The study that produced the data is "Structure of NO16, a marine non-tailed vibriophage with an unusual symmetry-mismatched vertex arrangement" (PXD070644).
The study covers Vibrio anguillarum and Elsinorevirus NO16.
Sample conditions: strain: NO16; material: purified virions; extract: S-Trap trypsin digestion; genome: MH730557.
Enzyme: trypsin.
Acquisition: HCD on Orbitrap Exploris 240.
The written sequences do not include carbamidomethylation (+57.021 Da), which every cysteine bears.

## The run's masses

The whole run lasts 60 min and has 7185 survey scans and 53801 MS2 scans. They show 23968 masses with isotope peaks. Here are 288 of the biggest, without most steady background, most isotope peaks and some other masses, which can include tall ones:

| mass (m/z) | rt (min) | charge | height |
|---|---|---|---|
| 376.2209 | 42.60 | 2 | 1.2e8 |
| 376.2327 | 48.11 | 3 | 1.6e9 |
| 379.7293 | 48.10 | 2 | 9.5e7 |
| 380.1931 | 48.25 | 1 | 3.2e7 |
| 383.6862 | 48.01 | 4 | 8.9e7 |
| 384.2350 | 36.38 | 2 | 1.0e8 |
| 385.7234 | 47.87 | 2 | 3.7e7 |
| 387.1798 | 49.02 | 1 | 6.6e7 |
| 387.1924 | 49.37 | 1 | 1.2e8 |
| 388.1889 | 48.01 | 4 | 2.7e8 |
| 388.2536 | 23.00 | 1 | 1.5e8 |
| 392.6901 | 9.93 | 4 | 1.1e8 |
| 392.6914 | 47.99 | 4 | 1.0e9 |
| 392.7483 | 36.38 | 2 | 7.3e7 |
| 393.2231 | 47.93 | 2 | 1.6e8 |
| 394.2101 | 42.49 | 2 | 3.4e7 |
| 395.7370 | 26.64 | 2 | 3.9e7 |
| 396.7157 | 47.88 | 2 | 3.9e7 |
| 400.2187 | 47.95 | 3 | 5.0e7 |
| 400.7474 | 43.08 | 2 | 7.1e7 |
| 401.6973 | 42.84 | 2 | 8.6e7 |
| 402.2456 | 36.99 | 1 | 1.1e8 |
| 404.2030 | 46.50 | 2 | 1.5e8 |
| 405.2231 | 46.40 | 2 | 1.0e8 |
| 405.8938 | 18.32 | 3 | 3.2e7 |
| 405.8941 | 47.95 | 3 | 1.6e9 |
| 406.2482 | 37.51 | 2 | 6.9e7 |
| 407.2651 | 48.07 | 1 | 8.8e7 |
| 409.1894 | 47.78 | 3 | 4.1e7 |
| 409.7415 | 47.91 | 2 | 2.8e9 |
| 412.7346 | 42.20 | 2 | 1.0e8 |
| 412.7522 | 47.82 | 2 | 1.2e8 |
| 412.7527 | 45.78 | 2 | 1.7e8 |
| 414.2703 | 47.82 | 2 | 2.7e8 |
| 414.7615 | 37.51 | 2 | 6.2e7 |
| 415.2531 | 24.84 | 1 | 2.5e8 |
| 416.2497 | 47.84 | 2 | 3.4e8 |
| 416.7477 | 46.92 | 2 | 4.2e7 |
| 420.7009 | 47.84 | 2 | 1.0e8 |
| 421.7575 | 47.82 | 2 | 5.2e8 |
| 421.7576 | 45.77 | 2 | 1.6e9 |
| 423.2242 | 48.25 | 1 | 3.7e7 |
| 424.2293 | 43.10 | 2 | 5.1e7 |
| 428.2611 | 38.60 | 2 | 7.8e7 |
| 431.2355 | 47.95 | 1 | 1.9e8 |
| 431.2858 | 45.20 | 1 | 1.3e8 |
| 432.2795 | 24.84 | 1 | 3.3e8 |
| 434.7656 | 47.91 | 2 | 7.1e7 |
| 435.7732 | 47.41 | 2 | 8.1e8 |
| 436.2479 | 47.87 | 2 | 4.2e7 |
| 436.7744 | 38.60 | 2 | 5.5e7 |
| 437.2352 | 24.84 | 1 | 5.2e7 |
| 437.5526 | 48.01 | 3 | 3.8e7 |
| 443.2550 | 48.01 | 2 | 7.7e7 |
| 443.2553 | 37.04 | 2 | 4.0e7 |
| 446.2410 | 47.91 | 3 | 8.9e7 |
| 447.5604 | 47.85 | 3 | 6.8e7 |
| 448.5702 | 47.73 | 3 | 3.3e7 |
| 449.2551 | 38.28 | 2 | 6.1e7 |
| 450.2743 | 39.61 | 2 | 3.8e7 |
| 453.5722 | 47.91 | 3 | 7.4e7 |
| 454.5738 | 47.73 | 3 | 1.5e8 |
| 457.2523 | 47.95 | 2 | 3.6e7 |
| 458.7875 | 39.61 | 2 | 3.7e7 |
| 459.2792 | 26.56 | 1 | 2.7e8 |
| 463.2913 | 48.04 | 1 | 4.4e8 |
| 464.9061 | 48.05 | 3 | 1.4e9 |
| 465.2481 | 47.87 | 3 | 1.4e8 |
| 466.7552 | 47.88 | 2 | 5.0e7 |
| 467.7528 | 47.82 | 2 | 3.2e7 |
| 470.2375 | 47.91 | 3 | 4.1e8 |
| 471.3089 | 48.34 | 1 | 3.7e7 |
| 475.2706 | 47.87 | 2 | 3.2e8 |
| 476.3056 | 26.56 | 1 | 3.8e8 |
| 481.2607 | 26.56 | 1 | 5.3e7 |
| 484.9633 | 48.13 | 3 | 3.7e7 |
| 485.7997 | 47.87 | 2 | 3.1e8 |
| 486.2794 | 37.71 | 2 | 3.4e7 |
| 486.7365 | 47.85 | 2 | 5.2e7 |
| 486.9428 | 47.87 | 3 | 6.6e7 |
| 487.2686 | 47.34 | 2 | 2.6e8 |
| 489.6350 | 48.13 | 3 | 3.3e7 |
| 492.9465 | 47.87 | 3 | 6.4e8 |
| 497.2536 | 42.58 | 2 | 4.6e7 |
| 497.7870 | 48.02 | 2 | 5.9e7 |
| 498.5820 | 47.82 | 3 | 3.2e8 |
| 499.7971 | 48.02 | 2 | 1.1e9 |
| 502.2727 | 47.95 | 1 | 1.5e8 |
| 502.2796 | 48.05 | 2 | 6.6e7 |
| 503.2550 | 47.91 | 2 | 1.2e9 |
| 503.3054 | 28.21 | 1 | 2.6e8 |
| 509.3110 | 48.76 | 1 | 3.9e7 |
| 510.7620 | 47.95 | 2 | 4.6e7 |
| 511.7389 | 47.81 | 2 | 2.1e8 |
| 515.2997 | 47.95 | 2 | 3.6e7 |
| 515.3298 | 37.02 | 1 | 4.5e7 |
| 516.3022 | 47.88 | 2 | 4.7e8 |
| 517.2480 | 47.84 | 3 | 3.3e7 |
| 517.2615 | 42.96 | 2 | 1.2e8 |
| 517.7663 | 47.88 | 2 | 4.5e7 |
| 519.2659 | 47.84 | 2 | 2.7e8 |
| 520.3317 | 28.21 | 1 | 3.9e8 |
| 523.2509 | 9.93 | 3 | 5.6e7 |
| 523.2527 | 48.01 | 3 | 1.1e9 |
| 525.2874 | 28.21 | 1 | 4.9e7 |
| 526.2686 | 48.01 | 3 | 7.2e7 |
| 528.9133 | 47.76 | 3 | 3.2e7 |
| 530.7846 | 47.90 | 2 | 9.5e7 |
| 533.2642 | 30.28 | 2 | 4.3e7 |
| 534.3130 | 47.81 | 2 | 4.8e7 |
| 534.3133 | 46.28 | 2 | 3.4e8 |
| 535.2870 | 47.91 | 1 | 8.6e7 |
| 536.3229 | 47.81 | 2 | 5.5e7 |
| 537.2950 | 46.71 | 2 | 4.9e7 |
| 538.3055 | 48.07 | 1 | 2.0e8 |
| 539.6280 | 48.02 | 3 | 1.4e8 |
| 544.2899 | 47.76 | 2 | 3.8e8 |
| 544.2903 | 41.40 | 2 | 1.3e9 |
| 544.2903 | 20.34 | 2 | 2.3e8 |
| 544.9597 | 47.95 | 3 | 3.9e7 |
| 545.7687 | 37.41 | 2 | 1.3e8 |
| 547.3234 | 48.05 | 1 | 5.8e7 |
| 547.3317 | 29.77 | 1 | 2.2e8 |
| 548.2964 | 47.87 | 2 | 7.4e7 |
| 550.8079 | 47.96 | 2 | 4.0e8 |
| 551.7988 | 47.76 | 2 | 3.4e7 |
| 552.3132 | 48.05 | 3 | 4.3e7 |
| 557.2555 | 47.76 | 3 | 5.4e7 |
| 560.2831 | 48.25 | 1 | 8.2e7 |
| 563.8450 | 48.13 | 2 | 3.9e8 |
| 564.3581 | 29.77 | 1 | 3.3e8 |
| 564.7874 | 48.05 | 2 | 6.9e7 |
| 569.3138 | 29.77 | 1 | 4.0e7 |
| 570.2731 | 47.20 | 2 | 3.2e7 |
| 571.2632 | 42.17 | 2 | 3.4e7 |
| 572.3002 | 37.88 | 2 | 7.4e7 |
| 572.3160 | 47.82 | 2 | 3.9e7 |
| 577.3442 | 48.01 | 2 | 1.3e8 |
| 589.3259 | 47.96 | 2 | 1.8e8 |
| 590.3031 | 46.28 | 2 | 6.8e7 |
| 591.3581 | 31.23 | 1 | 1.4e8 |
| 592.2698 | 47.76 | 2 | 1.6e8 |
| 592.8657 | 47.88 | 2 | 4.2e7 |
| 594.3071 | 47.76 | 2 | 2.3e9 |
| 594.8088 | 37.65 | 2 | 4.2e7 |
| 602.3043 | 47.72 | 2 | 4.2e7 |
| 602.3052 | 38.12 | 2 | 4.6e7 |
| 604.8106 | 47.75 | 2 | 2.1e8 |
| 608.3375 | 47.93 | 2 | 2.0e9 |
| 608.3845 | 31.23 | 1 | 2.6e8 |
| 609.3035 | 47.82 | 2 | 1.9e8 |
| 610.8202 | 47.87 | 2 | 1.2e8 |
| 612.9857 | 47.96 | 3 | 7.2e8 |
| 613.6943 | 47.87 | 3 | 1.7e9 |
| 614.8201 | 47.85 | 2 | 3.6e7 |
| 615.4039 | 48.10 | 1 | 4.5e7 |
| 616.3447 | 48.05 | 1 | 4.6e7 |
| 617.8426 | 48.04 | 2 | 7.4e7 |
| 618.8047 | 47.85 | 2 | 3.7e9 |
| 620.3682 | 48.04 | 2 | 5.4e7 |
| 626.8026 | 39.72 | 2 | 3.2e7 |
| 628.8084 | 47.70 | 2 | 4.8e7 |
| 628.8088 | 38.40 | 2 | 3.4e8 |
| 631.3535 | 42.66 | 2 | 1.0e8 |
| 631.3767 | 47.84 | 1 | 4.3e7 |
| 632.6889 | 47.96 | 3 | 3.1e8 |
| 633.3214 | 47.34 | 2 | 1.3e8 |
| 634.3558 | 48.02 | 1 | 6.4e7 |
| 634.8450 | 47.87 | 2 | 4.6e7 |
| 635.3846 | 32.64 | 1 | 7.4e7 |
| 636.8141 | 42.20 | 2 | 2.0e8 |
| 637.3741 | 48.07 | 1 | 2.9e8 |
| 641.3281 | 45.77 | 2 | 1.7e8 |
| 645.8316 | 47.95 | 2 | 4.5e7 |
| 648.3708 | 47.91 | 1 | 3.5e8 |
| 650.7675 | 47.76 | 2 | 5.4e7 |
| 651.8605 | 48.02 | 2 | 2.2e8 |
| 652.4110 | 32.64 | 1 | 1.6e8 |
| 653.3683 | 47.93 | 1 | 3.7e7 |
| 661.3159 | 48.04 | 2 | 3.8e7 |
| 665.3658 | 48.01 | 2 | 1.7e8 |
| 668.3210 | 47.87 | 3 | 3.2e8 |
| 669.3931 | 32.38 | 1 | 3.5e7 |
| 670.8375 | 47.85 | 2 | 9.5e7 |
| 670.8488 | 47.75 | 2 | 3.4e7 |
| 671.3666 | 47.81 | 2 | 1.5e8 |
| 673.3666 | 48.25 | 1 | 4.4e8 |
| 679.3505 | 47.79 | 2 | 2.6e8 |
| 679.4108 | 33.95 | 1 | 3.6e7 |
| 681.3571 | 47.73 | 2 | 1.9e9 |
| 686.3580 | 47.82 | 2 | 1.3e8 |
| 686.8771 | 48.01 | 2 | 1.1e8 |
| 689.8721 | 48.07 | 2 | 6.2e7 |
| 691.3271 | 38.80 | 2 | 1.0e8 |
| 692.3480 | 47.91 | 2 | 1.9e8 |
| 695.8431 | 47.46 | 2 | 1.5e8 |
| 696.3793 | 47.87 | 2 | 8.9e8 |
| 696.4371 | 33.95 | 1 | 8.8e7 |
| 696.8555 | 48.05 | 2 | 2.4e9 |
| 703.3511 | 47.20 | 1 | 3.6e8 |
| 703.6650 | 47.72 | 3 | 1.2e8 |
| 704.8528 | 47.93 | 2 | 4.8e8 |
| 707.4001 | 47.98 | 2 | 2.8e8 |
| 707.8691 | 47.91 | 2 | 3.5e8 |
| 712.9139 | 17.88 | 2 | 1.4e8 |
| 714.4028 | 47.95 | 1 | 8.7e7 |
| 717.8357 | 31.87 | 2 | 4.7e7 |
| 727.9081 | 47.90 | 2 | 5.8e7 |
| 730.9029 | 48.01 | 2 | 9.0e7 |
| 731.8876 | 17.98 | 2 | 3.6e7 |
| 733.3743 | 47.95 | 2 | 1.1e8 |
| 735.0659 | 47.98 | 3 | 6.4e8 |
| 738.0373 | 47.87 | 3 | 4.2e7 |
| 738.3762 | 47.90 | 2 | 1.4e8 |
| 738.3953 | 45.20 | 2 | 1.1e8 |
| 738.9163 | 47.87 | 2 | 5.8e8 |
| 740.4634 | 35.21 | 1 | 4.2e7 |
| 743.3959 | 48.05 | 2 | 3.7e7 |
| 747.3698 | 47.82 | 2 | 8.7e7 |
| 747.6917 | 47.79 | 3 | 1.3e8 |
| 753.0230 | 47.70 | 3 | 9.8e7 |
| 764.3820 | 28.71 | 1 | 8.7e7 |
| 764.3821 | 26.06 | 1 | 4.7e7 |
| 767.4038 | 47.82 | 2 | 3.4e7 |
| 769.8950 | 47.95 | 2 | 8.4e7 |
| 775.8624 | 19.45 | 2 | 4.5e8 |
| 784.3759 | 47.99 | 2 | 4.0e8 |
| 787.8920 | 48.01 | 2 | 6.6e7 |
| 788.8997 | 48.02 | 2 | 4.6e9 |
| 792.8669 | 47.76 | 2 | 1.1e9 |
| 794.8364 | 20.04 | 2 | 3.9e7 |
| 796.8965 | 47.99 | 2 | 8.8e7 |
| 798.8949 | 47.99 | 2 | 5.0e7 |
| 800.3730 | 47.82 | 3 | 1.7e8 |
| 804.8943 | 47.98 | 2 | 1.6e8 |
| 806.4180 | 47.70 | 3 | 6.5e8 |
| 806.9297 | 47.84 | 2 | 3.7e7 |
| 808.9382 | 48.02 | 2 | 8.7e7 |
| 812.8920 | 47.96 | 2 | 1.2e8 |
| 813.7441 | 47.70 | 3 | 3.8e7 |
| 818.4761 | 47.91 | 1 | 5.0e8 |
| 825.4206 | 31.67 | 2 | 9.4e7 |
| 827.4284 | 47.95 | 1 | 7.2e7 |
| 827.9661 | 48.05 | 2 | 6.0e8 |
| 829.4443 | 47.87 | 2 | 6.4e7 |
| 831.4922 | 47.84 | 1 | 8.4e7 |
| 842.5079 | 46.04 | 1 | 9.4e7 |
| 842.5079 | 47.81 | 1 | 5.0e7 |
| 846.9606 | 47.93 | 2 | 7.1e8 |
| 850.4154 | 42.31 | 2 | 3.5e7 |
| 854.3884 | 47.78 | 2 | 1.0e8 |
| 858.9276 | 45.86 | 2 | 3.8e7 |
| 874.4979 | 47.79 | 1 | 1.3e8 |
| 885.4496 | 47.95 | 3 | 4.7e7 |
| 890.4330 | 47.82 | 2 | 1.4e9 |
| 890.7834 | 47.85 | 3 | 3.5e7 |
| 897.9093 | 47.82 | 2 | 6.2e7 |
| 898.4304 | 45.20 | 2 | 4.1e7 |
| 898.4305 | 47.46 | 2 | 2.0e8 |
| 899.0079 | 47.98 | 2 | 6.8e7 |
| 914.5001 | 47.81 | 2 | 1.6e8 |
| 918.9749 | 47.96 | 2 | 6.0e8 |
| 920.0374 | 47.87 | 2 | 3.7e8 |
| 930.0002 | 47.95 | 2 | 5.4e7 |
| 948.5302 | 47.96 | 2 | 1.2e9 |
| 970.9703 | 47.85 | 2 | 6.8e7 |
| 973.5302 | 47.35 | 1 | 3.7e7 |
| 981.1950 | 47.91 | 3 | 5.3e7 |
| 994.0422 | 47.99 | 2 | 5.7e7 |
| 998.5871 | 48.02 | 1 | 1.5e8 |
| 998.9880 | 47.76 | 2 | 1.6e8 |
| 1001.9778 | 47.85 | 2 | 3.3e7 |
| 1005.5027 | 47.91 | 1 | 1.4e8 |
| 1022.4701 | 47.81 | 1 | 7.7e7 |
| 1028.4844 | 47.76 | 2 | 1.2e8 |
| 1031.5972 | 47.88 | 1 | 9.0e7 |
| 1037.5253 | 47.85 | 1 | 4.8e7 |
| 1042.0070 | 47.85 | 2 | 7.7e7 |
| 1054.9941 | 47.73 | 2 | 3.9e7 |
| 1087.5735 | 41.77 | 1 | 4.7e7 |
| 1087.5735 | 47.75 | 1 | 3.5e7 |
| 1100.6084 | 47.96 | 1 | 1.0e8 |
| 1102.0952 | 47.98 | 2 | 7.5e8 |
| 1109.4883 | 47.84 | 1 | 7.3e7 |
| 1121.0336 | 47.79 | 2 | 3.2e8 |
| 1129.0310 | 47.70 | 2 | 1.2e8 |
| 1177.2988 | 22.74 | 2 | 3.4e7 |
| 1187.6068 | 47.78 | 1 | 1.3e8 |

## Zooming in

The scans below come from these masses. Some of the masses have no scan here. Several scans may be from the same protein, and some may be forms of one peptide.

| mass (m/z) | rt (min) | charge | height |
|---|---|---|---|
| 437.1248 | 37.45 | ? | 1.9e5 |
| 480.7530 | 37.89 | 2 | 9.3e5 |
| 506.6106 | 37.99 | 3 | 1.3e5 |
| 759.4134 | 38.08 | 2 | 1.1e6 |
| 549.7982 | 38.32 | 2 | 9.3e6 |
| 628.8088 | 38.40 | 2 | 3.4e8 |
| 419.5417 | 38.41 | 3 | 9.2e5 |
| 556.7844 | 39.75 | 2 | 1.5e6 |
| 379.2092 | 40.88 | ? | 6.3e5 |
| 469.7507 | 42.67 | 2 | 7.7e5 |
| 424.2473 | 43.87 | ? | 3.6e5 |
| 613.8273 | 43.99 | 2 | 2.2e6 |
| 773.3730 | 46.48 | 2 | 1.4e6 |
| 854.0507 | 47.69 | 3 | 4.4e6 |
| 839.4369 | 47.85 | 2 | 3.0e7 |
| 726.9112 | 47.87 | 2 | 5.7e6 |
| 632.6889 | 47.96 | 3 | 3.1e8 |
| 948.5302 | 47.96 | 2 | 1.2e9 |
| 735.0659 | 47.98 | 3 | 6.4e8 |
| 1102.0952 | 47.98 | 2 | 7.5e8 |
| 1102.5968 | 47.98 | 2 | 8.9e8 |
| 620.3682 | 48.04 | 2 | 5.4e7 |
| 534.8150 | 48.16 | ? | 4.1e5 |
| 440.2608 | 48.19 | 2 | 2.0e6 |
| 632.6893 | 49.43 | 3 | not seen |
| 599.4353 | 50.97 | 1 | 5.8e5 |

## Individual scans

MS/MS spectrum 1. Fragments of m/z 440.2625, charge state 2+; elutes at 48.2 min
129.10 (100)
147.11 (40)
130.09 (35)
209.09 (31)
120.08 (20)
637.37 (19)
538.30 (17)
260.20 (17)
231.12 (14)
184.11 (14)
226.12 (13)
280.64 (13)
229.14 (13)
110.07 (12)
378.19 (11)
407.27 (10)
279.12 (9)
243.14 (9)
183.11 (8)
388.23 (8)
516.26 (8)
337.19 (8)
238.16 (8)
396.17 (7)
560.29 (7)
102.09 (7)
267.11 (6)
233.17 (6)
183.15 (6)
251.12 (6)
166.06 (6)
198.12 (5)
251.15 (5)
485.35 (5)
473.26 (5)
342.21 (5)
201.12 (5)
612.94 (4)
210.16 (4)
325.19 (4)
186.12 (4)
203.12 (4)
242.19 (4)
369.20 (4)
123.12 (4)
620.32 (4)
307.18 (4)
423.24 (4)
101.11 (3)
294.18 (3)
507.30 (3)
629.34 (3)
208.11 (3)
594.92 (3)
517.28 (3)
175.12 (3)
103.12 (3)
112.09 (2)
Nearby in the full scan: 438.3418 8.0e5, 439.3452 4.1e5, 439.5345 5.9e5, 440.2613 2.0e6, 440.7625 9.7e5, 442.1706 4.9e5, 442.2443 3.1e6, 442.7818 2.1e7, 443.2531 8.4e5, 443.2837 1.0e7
Assignments: immonium K = 101.11, immonium F = 120.08, y1-18 = 129.10, y1-17 = 130.09, y1 = 147.11, b2-17 = 226.12, y2-18 = 242.19, b2 = 243.14, y2 = 260.20, b3-17 = 325.19, b3 = 342.21, internal VMF = 378.19, y3 = 407.27, b4 = 473.26, y4 = 538.30, b5 = 620.32, y5 = 637.37
Match: NKVMFLK [0.90]

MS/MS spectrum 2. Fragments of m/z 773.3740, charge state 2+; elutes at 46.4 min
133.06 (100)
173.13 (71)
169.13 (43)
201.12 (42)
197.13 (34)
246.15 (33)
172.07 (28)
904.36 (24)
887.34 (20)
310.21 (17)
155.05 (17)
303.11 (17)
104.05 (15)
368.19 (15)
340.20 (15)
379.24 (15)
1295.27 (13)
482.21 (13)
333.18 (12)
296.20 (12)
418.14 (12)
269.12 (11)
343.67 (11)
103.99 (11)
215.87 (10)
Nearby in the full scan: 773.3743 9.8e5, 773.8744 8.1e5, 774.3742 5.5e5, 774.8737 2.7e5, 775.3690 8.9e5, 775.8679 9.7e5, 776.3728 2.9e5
Assignments: immonium M = 104.05, y1 = 133.06, b2-17 = 155.05, internal PV-28 = 169.13, b2 = 172.07, internal IS-28 = 173.13, internal PV = 197.13, internal IS = 201.12, y2 = 246.15, internal GNP = 269.12, b3 = 303.11, internal PVI = 310.21, y3 = 333.18, internal GNPV = 368.19, b4 = 418.14, b9-17 = 887.34, b9 = 904.36
Match: GNMDALMGNPVISIN [0.50]; GNMDAIMGNPVISIN [0.50]

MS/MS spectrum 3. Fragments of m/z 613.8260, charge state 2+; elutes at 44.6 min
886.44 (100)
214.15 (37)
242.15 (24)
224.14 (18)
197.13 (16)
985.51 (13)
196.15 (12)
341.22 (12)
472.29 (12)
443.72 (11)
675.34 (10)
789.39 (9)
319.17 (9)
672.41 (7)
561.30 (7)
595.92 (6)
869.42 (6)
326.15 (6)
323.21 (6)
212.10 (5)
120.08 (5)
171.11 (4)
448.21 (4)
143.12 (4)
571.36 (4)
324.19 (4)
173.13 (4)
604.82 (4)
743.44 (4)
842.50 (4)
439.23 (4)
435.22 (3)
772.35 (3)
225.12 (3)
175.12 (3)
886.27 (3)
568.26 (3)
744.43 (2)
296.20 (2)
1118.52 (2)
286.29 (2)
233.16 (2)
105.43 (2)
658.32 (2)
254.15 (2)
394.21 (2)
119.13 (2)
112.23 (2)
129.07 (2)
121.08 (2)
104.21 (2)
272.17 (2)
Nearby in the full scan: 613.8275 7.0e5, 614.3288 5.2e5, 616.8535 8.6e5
Assignments: y1 = 175.12, internal VP = 197.13, internal PN = 212.10, a2 = 214.15, b2-18 = 224.14, b2-17 = 225.12, b2 = 242.15, y3 = 319.17, b3-18 = 323.21, b3-17 = 324.19, internal PNN = 326.15, b3 = 341.22, y8-17^2 = 435.22, internal PNNL = 439.23, y8^2 = 443.72, y4 = 448.21, y5 = 561.30, parent-18^2 = 604.82, y6-17 = 658.32, y6 = 675.34, y7-17 = 772.35, y7 = 789.39, y8-17 = 869.42, y8 = 886.44, y9 = 985.51
Match: QLVPNNLESGR [0.99]

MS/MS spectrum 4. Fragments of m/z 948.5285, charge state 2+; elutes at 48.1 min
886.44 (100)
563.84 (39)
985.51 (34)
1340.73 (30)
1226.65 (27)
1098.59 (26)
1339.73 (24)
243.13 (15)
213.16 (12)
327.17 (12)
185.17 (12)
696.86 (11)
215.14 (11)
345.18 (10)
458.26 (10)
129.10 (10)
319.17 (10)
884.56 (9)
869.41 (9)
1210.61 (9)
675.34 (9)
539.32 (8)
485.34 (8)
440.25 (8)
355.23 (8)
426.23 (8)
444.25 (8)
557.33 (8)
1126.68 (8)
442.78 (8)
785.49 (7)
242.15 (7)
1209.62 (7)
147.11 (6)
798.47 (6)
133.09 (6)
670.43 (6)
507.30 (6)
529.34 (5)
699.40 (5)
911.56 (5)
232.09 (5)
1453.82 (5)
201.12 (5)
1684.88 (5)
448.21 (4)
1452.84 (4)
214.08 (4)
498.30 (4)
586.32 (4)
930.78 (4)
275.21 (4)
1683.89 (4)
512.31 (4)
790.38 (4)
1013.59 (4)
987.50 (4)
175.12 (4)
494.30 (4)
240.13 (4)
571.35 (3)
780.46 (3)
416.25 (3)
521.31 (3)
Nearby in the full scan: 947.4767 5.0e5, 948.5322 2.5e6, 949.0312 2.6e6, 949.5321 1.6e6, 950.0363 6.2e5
Compared with scan 3, this peptide measures about 669.40 Da heavier. Recurring here: scan 3's y1, y3, y4, y6, y8 and y9. Shifted by that mass: that scan's b2 to 911.56 (b9 here).
Assignments: y1 = 175.12, a2 = 185.17, internal SI = 201.12, b2 = 213.16, internal SGS-18 = 214.08, internal LE-28 = 215.14, internal SGS = 232.09, internal LQ = 242.15, internal LE = 243.13, y3 = 319.17, internal SGSI = 345.18, internal ILQ = 355.23, a5 = 416.25, b5-18 = 426.23, b5 = 444.25, y4 = 448.21, a6 = 529.34, b6-18 = 539.32, b6 = 557.33, y6 = 675.34, b8-18 = 780.46, b8 = 798.47, y8-17 = 869.41, y8 = 886.44, b9 = 911.56, y9 = 985.51, y10 = 1098.59, y11-17 = 1209.62, y11 = 1226.65, y12 = 1339.73, y12 iso1 = 1340.73, y16 = 1683.89, y16 iso1 = 1684.88
Match: LVSGSILQLVPNNLESGR [0.99]

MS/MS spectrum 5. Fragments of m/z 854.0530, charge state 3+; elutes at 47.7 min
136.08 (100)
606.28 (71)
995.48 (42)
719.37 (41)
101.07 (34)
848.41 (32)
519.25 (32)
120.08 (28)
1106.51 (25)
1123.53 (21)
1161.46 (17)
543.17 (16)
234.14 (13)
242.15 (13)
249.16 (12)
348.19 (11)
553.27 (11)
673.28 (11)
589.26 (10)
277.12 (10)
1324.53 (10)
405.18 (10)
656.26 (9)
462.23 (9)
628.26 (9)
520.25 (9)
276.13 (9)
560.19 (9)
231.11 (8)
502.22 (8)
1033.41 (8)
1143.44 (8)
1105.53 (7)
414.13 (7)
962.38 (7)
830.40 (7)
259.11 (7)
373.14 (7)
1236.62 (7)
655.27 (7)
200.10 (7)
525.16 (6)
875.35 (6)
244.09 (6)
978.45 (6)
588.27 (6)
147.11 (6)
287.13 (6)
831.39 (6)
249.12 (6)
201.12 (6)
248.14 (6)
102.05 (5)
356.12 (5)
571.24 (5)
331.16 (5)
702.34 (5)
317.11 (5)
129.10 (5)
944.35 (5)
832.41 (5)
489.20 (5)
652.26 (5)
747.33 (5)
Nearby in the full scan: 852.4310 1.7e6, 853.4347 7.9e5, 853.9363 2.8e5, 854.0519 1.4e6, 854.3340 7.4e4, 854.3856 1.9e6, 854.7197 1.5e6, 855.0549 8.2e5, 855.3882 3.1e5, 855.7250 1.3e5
Assignments: immonium Q = 101.07, immonium E = 102.05, immonium F = 120.08, y1-18 = 129.10, immonium Y = 136.08, y1 = 147.11, internal AQ = 200.10, internal LS = 201.12, y2 = 234.14, internal IQ = 242.15, internal NE = 244.09, internal QF-28 = 248.14, internal FE-28 = 249.12, internal FE-18 = 259.11, internal QF = 276.13, internal FE = 277.12, internal SAQ = 287.13, b4 = 317.11, y3-17 = 331.16, y3 = 348.19, internal SGNN = 373.14, internal QFE = 405.18, b5-17 = 414.13, y4 = 462.23, y5-17 = 502.22, y5 = 519.25, b6-17 = 543.17, y10-18^2 = 553.27, b6 = 560.19, y6-17 = 589.26, y6 = 606.28, b7-18 = 655.27, b7-17 = 656.26, b7 = 673.28, y7-17 = 702.34, y7 = 719.37, y8-18 = 830.40, y8-17 = 831.39, y8 = 848.41, y9-17 = 978.45, y9 = 995.48, b11 = 1033.41, y10-18 = 1105.53, y10-17 = 1106.51, y10 = 1123.53, b12 = 1161.46, y11 = 1236.62, b13 = 1324.53
Match: GGSDNELSDSAQYIQFEISGNNSK [0.99]

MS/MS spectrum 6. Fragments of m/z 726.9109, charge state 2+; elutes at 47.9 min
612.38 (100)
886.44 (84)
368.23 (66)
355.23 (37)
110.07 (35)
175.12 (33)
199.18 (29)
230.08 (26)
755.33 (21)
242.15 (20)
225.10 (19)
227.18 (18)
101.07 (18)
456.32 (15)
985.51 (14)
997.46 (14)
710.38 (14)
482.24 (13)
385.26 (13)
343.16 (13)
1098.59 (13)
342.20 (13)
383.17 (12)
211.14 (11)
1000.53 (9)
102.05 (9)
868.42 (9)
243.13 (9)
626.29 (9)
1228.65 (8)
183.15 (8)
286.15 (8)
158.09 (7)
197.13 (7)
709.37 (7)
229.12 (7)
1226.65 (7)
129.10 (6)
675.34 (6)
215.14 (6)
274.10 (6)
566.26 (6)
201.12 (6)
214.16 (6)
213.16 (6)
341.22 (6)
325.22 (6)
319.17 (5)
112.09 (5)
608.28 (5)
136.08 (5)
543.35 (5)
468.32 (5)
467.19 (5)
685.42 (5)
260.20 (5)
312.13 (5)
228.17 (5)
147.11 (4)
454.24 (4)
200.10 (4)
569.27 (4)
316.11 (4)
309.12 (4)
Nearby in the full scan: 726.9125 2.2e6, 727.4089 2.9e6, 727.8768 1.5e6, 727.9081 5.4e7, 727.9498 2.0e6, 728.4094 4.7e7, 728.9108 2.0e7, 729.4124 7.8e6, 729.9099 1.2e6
Relative to scan 3, this peptide measures about 226.17 Da heavier. Shared peaks include scan 3's y1, y3, y6, y8 and y9. Moved by the same mass: that scan's b2 to 468.32 (b4 here).
Assignments: immonium Q = 101.07, immonium E = 102.05, immonium R-17 = 112.09, y1-17 = 158.09, y1 = 175.12, a2 = 199.18, b2 = 227.18, internal ESG = 274.10, y3 = 319.17, internal QLV = 341.22, b3 = 355.23, b4 = 468.32, y6 = 675.34, y8-18 = 868.42, y8 = 886.44, y9 = 985.51, y10 = 1098.59, y11 = 1226.65
Match: ILQLVPNNLESGR [0.99]

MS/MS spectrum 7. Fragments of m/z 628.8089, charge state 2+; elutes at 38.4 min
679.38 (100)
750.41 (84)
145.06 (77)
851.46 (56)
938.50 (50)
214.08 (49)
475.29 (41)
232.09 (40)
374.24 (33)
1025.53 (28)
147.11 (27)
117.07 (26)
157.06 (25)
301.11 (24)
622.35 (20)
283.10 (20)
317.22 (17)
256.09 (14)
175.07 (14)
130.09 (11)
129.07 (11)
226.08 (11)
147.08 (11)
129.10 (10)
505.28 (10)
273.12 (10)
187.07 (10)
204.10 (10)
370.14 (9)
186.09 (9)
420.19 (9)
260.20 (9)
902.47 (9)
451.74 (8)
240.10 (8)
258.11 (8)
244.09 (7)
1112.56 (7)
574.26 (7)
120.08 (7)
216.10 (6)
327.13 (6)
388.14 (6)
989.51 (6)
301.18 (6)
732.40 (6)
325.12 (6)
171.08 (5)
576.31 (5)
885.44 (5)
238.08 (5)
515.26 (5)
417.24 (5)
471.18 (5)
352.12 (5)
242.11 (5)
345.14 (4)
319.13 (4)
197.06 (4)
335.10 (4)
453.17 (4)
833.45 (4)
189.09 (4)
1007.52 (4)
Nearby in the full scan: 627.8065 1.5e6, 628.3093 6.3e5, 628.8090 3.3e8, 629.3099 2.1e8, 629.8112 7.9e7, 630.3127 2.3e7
Assignments: a2 = 117.07, immonium F = 120.08, internal AG = 129.07, y1-18 = 129.10, y1-17 = 130.09, b2 = 145.06, internal SS-28 = 147.08, y1 = 147.11, internal SS-18 = 157.06, internal ST-18 = 171.08, internal SS = 175.07, internal ST = 189.09, a3 = 204.10, b3-18 = 214.08, internal TGG = 216.10, b3 = 232.09, y2 = 260.20, b4-18 = 301.11, y3 = 317.22, b4 = 319.13, y4 = 374.24, b5-18 = 388.14, y5 = 475.29, y6 = 622.35, y7 = 679.38, y8-18 = 732.40, y8 = 750.41, y9-18 = 833.45, y9 = 851.46, y10 = 938.50, y11-18 = 1007.52, y11 = 1025.53, y12 = 1112.56
Match: SGSSSTAGFTGGIK [0.99]

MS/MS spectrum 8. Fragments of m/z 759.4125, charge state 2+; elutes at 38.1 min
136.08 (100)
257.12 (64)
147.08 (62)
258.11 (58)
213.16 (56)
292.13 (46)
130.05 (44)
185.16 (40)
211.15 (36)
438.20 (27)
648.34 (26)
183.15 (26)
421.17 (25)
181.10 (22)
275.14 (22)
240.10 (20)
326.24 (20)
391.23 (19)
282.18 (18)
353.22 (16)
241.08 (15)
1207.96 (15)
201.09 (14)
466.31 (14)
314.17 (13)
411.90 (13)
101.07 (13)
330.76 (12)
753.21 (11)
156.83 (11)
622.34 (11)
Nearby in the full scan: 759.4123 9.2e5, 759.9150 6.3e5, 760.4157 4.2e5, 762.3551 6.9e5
Assignments: immonium Q = 101.07, y1-17 = 130.05, immonium Y = 136.08, y1 = 147.08, internal PI-28 = 183.15, a2 = 185.16, internal AE = 201.09, internal PI = 211.15, b2 = 213.16, y2-18 = 257.12, y2-17 = 258.11, y2 = 275.14, internal API = 282.18, internal YQ = 292.13, b3 = 326.24, y3-17 = 421.17, y3 = 438.20, y5 = 648.34
Match: IVLAESVSAPIYQQ [0.90]

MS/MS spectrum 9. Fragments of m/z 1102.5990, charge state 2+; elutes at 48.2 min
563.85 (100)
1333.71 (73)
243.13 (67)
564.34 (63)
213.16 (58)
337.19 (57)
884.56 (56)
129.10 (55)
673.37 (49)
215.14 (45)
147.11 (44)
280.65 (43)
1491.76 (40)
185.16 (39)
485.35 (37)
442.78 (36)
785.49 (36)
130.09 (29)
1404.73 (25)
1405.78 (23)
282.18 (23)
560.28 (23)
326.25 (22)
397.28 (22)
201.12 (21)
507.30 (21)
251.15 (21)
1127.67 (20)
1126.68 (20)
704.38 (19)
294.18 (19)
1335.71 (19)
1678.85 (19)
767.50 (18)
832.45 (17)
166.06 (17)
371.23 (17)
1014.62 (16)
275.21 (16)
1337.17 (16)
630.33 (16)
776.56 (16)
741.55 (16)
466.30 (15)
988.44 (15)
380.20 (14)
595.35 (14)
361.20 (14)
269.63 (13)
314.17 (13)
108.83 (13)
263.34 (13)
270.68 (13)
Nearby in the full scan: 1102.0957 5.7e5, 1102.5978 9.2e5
Assignments: y1-18 = 129.10, y1-17 = 130.09, y1 = 147.11, a2 = 185.16, b2 = 213.16, internal API = 282.18, internal LAE = 314.17, b3 = 326.25, y3-18 = 371.23, b4 = 397.28, b6-18 = 595.35, internal PIYQQ = 630.33, y6 = 704.38, y7 = 832.45, y11 = 1333.71, y12 = 1404.73, y13 = 1491.76
Match: IVLAESVSAPIYQQLSDELK as its M+1 isotope [0.90]

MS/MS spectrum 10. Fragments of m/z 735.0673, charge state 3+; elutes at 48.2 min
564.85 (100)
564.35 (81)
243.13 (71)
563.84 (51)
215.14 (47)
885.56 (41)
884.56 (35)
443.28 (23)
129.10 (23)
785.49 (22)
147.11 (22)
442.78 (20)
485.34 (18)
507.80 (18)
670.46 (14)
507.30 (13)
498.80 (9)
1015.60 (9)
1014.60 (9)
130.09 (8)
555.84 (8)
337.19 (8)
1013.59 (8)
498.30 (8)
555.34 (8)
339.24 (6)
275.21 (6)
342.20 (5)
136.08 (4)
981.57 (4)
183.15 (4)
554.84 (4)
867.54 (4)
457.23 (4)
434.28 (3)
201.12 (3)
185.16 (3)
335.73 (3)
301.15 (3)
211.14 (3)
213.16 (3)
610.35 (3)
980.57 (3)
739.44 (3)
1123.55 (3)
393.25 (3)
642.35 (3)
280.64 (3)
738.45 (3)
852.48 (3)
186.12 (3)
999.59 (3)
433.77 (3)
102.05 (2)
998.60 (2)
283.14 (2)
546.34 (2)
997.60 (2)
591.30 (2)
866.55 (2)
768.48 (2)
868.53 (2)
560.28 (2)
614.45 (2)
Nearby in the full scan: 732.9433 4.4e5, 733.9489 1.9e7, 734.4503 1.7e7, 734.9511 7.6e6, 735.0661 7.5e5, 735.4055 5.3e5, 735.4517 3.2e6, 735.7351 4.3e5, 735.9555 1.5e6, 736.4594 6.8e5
Assignments: immonium E = 102.05, y1-18 = 129.10, y1-17 = 130.09, immonium Y = 136.08, y1 = 147.11, a2 = 185.16, b2 = 213.16, y5 = 591.30, b9-18 = 852.48, y9 = 1123.55
Match: IVLAESVSAPIYQQLSDELK [0.60]

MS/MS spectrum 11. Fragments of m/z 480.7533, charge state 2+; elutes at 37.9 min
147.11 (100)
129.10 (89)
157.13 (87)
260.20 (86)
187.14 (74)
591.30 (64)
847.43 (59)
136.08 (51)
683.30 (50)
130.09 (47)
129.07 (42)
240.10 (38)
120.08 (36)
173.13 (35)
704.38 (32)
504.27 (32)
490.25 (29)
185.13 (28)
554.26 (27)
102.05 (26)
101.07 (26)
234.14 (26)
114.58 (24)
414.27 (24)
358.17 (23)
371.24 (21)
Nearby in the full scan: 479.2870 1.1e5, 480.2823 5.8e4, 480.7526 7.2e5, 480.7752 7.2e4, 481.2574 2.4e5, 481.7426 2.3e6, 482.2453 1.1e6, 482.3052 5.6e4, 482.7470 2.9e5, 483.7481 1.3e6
Assignments: a1 = 101.07, immonium E = 102.05, y1-18 = 129.10, y1-17 = 130.09, y1 = 147.11, b2-17 = 240.10, y2 = 260.20, y4 = 504.27, b5-18 = 554.26, y5 = 591.30, b6-18 = 683.30, y6 = 704.38
Match: QQLSDELK [0.99]

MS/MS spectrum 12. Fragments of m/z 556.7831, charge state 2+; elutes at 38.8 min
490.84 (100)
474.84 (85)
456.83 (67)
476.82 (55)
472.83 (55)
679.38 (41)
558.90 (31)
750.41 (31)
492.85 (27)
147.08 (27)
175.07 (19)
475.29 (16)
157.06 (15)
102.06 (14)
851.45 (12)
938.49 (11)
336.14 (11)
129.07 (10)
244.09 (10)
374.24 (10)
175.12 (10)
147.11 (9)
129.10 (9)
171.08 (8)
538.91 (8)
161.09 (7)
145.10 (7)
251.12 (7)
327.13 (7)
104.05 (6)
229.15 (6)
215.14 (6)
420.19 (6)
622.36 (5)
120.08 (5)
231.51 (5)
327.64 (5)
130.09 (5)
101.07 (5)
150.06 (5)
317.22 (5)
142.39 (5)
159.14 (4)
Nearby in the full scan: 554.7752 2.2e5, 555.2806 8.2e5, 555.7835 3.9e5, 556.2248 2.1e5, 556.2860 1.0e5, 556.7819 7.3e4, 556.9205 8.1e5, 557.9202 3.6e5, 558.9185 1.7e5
Relative to scan 7, the neutral mass is about 144.05 Da lighter. Shared peaks include that scan's y3, y4, y5, y6, y7, y8, y9 and y10. Moved by the same mass: scan 7's b4 to 175.07 (b2 here).
Assignments: immonium F = 120.08, y1-18 = 129.10, y1-17 = 130.09, a2 = 147.08, y1 = 147.11, b2-18 = 157.06, b2 = 175.07, b3-18 = 244.09, y3 = 317.22, y4 = 374.24, y5 = 475.29, y6 = 622.36, y7 = 679.38, y8 = 750.41, y9 = 851.45, y10 = 938.49
Match: SSSTAGFTGGIK [0.99]

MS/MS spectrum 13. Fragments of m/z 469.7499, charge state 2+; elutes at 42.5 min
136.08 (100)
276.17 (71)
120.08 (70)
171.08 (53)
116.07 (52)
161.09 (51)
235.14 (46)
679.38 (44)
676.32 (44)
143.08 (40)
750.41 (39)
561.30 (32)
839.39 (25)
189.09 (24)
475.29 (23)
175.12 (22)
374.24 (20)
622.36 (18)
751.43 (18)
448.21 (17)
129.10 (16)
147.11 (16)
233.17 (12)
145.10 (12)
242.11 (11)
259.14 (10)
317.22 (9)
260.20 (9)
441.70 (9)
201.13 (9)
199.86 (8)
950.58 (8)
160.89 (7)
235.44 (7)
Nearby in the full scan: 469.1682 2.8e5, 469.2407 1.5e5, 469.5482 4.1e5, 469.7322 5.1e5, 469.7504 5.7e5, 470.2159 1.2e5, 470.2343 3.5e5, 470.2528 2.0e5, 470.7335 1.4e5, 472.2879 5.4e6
Relative to scan 12, the neutral mass is about 174.07 Da lighter. Recurring here: scan 12's y1, y3, y4, y5, y6, y7 and y8.
Assignments: immonium F = 120.08, y1-18 = 129.10, y1 = 147.11, a2 = 161.09, b2-18 = 171.08, b2 = 189.09, b3-18 = 242.11, y2 = 260.20, y3 = 317.22, y4 = 374.24, y5 = 475.29, y6 = 622.36, y7 = 679.38, y8 = 750.41
Match: STAGFTGGIK [0.99]

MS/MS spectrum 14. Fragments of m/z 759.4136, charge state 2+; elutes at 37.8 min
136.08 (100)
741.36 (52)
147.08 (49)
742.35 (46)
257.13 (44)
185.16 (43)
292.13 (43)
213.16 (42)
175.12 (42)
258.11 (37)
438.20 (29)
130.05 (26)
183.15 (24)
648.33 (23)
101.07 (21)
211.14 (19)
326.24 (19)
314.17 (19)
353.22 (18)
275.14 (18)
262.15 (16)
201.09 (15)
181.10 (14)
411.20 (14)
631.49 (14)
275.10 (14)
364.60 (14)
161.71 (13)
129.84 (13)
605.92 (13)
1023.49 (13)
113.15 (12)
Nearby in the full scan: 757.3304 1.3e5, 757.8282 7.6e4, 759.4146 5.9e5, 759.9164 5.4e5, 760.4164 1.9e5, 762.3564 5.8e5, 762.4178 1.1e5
The same precursor as scan 8 and at about the same time. Shared peaks include that scan's b2, b3, y1, y2, y3 and y5.
Assignments: immonium Q = 101.07, y1-17 = 130.05, immonium Y = 136.08, y1 = 147.08, internal PI-28 = 183.15, a2 = 185.16, internal AE = 201.09, internal PI = 211.14, b2 = 213.16, y2-18 = 257.13, y2-17 = 258.11, y2 = 275.14, internal YQ = 292.13, b3 = 326.24, y3 = 438.20, y5 = 648.33
Match: IVLAESVSAPIYQQ [0.90]

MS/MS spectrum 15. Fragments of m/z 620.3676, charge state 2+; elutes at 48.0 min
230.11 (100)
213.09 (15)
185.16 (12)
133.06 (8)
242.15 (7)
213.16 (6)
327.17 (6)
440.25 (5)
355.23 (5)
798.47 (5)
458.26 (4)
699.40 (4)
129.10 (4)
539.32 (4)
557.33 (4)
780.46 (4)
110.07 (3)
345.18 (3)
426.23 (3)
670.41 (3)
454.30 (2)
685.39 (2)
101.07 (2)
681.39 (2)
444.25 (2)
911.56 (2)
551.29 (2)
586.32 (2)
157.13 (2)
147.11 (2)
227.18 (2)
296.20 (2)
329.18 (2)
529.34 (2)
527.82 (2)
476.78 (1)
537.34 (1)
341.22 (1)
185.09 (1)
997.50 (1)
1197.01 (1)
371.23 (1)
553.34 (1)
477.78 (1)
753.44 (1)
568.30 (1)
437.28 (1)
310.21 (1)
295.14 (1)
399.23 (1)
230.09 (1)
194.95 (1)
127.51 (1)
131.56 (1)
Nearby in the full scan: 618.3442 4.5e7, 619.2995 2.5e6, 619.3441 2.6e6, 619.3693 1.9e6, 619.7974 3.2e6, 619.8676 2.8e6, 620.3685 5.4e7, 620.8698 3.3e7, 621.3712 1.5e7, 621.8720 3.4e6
Relative to scan 4, the neutral mass is about 656.32 Da lighter. Recurring here: that scan's b2, b5, b6, b8 and b9. Shifted by that mass: that scan's y8 to 230.11 (y2 here), y9 to 329.18 (y3 here).
Assignments: immonium Q = 101.07, y1 = 133.06, a2 = 185.16, y2-17 = 213.09, b2 = 213.16, internal IL = 227.18, y2 = 230.11, internal LQ = 242.15, internal LVP = 310.21, y3 = 329.18, internal QLV = 341.22, internal SGSI = 345.18, internal ILQ = 355.23, internal GSIL = 371.23, b5-18 = 426.23, b5 = 444.25, internal LQLV = 454.30, b6-18 = 539.32, b6 = 557.33, b7 = 670.41, b8-18 = 780.46, b8 = 798.47, b9 = 911.56
Match: LVSGSILQLVPN [0.99]

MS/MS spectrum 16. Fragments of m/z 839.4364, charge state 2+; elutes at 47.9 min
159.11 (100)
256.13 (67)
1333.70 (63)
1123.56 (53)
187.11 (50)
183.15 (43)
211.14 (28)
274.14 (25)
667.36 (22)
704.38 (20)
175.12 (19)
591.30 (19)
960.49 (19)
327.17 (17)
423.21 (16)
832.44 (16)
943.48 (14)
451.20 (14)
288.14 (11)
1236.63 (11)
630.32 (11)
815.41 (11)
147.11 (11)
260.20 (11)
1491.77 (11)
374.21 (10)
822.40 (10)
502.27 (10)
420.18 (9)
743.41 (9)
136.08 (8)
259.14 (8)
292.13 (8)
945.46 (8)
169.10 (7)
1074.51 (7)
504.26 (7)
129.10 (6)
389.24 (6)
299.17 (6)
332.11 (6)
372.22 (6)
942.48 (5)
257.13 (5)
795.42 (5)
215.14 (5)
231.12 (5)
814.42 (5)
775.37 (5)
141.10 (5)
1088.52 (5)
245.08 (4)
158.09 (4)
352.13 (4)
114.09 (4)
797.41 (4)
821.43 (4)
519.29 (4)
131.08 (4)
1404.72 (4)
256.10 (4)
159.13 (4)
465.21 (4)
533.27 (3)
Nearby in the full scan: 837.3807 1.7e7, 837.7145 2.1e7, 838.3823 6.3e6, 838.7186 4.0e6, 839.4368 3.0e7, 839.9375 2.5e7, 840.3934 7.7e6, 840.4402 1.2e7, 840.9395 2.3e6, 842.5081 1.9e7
Compared with scan 11, the neutral mass is about 717.37 Da heavier. Recurring here: scan 11's y1, y2, y4, y5 and y6.
Assignments: y1-18 = 129.10, immonium Y = 136.08, y1 = 147.11, a2 = 159.11, b2-18 = 169.10, internal PI-28 = 183.15, b2 = 187.11, internal PI = 211.14, internal DE = 245.08, b3-18 = 256.13, y2 = 260.20, b3 = 274.14, internal YQ = 292.13, b4-18 = 327.17, internal SDE = 332.11, internal PIY = 374.21, y3 = 389.24, internal YQQ = 420.18, internal PIYQ = 502.27, y4 = 504.26, internal IYQQ = 533.27, y5 = 591.30, internal PIYQQ = 630.32, y11^2 = 667.36, y6 = 704.38, internal PIYQQL = 743.41, y7-18 = 814.42, y7-17 = 815.41, y7 = 832.44, y8-18 = 942.48, y8-17 = 943.48, y8 = 960.49, y9 = 1123.56, y10 = 1236.63, y11 = 1333.70, y12 = 1404.72, y13 = 1491.77
Match: SVSAPIYQQLSDELK [0.99]

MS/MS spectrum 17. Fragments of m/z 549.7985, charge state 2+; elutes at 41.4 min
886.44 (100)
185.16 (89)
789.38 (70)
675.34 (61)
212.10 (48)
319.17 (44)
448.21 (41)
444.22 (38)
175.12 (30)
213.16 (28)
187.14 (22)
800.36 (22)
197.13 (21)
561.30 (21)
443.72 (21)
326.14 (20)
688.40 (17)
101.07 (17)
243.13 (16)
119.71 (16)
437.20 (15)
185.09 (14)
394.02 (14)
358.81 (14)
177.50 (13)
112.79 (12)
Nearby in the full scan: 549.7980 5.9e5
Against scan 3, the neutral mass is about 128.06 Da lighter. The peaks in common include that scan's y1, y3, y4, y5, y6, y7 and y8^2. Shifted by that mass: scan 3's b3 to 213.16 (b2 here).
Assignments: y1 = 175.12, a2 = 185.16, internal VP = 197.13, internal PN = 212.10, b2 = 213.16, internal LE = 243.13, y3 = 319.17, y8^2 = 443.72, y4 = 448.21, y5 = 561.30, y6 = 675.34, y7 = 789.38
Match: LVPNNLESGR [0.99]

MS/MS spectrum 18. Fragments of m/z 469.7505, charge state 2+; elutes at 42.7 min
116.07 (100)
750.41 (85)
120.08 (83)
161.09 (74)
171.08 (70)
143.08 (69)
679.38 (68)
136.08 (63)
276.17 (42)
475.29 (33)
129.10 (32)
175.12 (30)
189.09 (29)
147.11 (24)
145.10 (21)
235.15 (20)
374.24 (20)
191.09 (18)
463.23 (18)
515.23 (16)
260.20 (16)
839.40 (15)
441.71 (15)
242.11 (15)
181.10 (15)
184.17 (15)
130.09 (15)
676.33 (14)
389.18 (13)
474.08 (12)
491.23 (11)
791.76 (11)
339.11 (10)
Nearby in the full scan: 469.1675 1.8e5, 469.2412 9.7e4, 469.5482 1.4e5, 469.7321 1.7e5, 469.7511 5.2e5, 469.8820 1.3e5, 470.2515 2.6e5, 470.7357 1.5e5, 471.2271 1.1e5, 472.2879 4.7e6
Same precursor as scan 13 and at about the same time. Recurring here: scan 13's b2, y1, y2, y4, y5, y7 and y8.
Assignments: immonium F = 120.08, y1-18 = 129.10, y1-17 = 130.09, y1 = 147.11, a2 = 161.09, b2-18 = 171.08, b2 = 189.09, b3-18 = 242.11, y2 = 260.20, y4 = 374.24, y5 = 475.29, y7 = 679.38, y8 = 750.41
Match: STAGFTGGIK [0.99]

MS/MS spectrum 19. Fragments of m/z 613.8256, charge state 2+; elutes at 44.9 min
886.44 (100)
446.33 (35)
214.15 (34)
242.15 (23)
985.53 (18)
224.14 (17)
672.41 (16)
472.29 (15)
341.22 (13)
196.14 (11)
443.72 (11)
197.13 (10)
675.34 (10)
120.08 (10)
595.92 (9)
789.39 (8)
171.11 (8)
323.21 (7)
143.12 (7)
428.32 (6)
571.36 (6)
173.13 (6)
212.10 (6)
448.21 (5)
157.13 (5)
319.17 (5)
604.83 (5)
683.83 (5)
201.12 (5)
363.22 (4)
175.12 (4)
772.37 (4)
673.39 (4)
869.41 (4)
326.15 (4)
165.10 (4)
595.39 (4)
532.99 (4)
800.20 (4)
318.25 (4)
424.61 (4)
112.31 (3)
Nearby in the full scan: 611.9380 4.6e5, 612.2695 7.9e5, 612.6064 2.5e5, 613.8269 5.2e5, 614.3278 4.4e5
The same precursor as scan 3 and at about the same time. The peaks in common include that scan's b3, y1, y3, y4, y6, y7, y8 and y8^2.
Assignments: y1 = 175.12, internal VP = 197.13, internal PN = 212.10, a2 = 214.15, b2-18 = 224.14, b2 = 242.15, y3 = 319.17, b3-18 = 323.21, internal PNN = 326.15, b3 = 341.22, y8^2 = 443.72, y4 = 448.21, parent-18^2 = 604.83, y6 = 675.34, y7-17 = 772.37, y7 = 789.39, y8-17 = 869.41, y8 = 886.44
Match: QLVPNNLESGR [0.99]

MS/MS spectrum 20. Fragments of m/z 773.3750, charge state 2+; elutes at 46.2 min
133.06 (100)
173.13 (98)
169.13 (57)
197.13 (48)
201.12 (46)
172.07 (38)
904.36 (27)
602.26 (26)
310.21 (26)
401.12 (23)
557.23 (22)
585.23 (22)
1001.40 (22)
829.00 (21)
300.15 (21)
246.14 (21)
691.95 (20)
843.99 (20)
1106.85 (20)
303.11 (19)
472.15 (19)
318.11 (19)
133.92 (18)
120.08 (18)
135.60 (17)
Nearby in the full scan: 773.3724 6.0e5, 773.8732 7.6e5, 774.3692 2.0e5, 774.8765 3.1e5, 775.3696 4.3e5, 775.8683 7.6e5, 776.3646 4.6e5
Assignments: y1 = 133.06, internal PV-28 = 169.13, b2 = 172.07, internal IS-28 = 173.13, internal PV = 197.13, internal IS = 201.12, y2 = 246.14, internal DAL = 300.15, b3 = 303.11, internal PVI = 310.21, internal MDA = 318.11, b4-17 = 401.12, b5-17 = 472.15, b6-17 = 585.23, b6 = 602.26, b9 = 904.36, b10 = 1001.40
Match: GNMDALMGNPVISIN [0.50]; GNMDAIMGNPVISIN [0.50]

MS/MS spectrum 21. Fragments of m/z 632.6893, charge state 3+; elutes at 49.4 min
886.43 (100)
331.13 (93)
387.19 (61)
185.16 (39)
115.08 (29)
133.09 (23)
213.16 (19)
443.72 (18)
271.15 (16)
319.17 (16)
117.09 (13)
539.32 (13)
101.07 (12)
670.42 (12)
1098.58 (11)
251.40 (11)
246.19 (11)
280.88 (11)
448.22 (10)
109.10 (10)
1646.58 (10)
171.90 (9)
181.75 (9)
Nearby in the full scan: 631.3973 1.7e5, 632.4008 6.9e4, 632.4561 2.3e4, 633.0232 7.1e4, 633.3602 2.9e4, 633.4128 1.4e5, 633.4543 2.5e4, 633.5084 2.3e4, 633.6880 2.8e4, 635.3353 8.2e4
The same neutral mass as scan 4, at another charge. Shared peaks include scan 4's b2, y3, y4, y8 and y10.
Assignments: immonium Q = 101.07, a2 = 185.16, b2 = 213.16, y3 = 319.17, y8^2 = 443.72, y4 = 448.22, b6-18 = 539.32, b7 = 670.42, y8 = 886.43, y10 = 1098.58
Match: LVSGSILQLVPNNLESGR [0.90]

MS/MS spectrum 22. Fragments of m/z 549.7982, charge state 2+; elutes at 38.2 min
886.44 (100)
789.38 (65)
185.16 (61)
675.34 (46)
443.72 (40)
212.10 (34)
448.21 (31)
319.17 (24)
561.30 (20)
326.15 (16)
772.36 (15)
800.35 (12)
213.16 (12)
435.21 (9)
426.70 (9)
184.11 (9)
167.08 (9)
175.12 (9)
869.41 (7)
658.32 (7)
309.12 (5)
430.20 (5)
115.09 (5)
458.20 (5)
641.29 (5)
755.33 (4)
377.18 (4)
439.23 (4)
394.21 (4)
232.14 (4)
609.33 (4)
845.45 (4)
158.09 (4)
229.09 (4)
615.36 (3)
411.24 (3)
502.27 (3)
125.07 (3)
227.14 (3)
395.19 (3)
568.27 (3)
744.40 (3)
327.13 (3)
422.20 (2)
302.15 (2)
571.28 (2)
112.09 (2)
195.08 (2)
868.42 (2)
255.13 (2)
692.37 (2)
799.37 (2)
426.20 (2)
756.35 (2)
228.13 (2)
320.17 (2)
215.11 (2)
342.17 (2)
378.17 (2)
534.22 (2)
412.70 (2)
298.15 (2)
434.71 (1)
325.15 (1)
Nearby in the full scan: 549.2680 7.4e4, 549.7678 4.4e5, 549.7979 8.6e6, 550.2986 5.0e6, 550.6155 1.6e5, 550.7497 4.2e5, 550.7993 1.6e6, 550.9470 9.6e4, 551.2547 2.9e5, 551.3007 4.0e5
The same precursor as scan 17, but 3 min earlier. The peaks in common include scan 17's b2, y1, y3, y4, y5, y6, y7 and y8^2.
Assignments: immonium R-17 = 112.09, y1-17 = 158.09, y1 = 175.12, internal PN-28 = 184.11, a2 = 185.16, internal PN = 212.10, b2 = 213.16, y2-17 = 215.11, internal NL = 228.13, internal NN = 229.09, y2 = 232.14, y3-17 = 302.15, y3 = 319.17, internal PNN = 326.15, internal NNL = 342.17, y7^2 = 395.19, y4-18 = 430.20, y8-18^2 = 434.71, y8-17^2 = 435.21, internal PNNL = 439.23, y8^2 = 443.72, y4 = 448.21, y5 = 561.30, internal PNNLE = 568.27, y6-17 = 658.32, y6 = 675.34, y7-17 = 772.36, y7 = 789.38, y8-18 = 868.42, y8-17 = 869.41, y8 = 886.44
Match: LVPNNLESGR [0.99]

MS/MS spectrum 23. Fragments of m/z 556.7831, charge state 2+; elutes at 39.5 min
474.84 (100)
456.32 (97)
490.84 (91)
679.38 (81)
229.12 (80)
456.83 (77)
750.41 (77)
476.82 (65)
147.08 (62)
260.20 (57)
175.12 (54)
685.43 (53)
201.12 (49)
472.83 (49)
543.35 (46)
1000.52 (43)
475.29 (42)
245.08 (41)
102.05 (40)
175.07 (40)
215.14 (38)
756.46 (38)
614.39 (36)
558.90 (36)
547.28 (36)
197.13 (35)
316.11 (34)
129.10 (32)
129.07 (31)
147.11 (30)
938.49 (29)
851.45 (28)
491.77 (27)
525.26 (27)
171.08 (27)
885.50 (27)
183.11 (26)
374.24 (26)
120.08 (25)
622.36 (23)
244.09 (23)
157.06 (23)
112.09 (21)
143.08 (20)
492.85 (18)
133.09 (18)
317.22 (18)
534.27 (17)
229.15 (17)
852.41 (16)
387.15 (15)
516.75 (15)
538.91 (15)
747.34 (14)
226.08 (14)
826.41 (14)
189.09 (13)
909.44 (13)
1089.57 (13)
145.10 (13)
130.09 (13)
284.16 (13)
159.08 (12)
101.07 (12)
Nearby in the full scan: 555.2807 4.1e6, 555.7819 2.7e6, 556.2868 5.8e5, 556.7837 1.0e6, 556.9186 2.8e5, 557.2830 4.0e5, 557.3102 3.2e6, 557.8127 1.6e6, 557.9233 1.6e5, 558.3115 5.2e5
Same precursor as scan 12. Recurring here: that scan's y3, y4, y5, y6, y7, y8, y9 and y10.
Assignments: immonium F = 120.08, y1-18 = 129.10, y1-17 = 130.09, a2 = 147.08, y1 = 147.11, b2-18 = 157.06, b2 = 175.07, b3-18 = 244.09, y2 = 260.20, y3 = 317.22, y4 = 374.24, y5 = 475.29, y6 = 622.36, y7 = 679.38, y8 = 750.41, y9 = 851.45, y10 = 938.49
Match: SSSTAGFTGGIK [0.99]

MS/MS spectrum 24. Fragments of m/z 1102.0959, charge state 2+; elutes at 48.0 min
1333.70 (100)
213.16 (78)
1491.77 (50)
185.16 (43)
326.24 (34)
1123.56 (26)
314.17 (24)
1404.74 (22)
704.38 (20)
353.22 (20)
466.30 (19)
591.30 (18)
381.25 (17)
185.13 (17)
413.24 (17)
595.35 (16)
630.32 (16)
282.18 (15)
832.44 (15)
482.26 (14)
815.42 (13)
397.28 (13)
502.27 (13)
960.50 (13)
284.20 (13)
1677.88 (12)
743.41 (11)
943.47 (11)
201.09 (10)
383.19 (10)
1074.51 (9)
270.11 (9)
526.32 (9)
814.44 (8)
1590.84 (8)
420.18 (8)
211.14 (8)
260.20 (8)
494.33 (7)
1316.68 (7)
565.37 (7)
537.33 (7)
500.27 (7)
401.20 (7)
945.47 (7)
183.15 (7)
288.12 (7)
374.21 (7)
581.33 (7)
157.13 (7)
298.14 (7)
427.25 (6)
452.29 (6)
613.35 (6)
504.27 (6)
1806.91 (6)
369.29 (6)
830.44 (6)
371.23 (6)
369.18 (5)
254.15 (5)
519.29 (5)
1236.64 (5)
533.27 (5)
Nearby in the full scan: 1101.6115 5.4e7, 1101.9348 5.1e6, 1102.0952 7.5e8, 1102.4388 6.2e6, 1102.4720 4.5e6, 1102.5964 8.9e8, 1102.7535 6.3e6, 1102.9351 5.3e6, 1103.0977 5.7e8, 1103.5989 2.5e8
Relative to scan 16, the neutral mass is about 525.32 Da heavier. Recurring here: scan 16's y6, y7, y8, y9, y10, y11, y12 and y13.
Assignments: internal LA-28 = 157.13, internal PI-28 = 183.15, internal LA = 185.13, a2 = 185.16, internal AE = 201.09, internal PI = 211.14, b2 = 213.16, y2 = 260.20, internal AES-18 = 270.11, internal API = 282.18, internal VLA = 284.20, internal AES = 288.12, internal LAE = 314.17, b3 = 326.24, a4 = 369.29, y3-18 = 371.23, internal PIY = 374.21, b4 = 397.28, internal LAES = 401.20, internal VLAE = 413.24, internal YQQ = 420.18, internal PIYQ = 502.27, y4 = 504.27, b5 = 526.32, internal IYQQ = 533.27, y5 = 591.30, b6-18 = 595.35, b6 = 613.35, internal PIYQQ = 630.32, y6 = 704.38, internal PIYQQL = 743.41, y7-17 = 815.42, y15-18^2 = 830.44, y7 = 832.44, y8-17 = 943.47, y8 = 960.50, y9 = 1123.56, y10 = 1236.64, y11-17 = 1316.68, y11 = 1333.70, y12 = 1404.74, y13 = 1491.77, y14 = 1590.84, y15 = 1677.88, y16 = 1806.91
Match: IVLAESVSAPIYQQLSDELK [0.99]

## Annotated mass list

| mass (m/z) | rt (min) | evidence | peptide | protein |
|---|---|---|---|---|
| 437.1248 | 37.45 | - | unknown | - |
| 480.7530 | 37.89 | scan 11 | QQLSDELK | Uncharacterized protein (A0AAW4ALV7) |
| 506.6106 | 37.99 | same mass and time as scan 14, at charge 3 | IVLAESVSAPIYQQ | Uncharacterized protein (A0AAW4ALV7) |
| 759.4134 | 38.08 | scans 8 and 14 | IVLAESVSAPIYQQ | Uncharacterized protein (A0AAW4ALV7) |
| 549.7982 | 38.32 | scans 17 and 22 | LVPNNLESGR | Uncharacterized protein (A0AAW4ALV7) |
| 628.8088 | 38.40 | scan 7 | SGSSSTAGFTGGIK | Uncharacterized protein (A0AAW4ALV7) |
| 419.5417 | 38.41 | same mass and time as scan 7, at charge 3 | SGSSSTAGFTGGIK | Uncharacterized protein (A0AAW4ALV7) |
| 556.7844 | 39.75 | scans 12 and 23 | SSSTAGFTGGIK | Uncharacterized protein (A0AAW4ALV7) |
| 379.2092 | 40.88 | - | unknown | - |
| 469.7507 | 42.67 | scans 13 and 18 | STAGFTGGIK | Uncharacterized protein (A0AAW4ALV7) |
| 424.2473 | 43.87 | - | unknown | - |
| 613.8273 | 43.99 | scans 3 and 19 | QLVPNNLESGR | Uncharacterized protein (A0AAW4ALV7) |
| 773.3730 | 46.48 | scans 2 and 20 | GNMDALMGNPVISIN (I or L uncertain) | Uncharacterized protein (A0AAW4ALV7) |
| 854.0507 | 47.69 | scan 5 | GGSDNELSDSAQYIQFEISGNNSK | Uncharacterized protein (A0AAW4ALV7) |
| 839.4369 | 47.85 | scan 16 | SVSAPIYQQLSDELK | Uncharacterized protein (A0AAW4ALV7) |
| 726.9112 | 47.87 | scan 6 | ILQLVPNNLESGR | Uncharacterized protein (A0AAW4ALV7) |
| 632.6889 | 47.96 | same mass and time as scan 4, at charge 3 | LVSGSILQLVPNNLESGR | Uncharacterized protein (A0AAW4ALV7) |
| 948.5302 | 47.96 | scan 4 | LVSGSILQLVPNNLESGR | Uncharacterized protein (A0AAW4ALV7) |
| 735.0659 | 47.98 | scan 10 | IVLAESVSAPIYQQLSDELK (uncertain) | Uncharacterized protein (A0AAW4ALV7), if the peptide is right |
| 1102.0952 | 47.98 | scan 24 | IVLAESVSAPIYQQLSDELK | Uncharacterized protein (A0AAW4ALV7) |
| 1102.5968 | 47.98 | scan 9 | IVLAESVSAPIYQQLSDELK as its M+1 isotope | Uncharacterized protein (A0AAW4ALV7) |
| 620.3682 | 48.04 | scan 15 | LVSGSILQLVPN | Uncharacterized protein (A0AAW4ALV7) |
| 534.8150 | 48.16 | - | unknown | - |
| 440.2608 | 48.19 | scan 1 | NKVMFLK | Uncharacterized protein (A0AAW4ALV7) |
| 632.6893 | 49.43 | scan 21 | LVSGSILQLVPNNLESGR | Uncharacterized protein (A0AAW4ALV7) |
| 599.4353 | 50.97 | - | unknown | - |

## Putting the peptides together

- Scans 1, 2, 3, 4, 5, 6, 7, 8, 9, 11, 12, 13, 14, 15, 16, 17, 18, 19, 20, 21, 22, 23 and 24: 15 peptides of Uncharacterized protein (EAY07_15825, A0AAW4ALV7). These scans cover residues 73-90, 94-132, 136-155 and 210-230 of its 235 residues. Scan 10 may belong here too.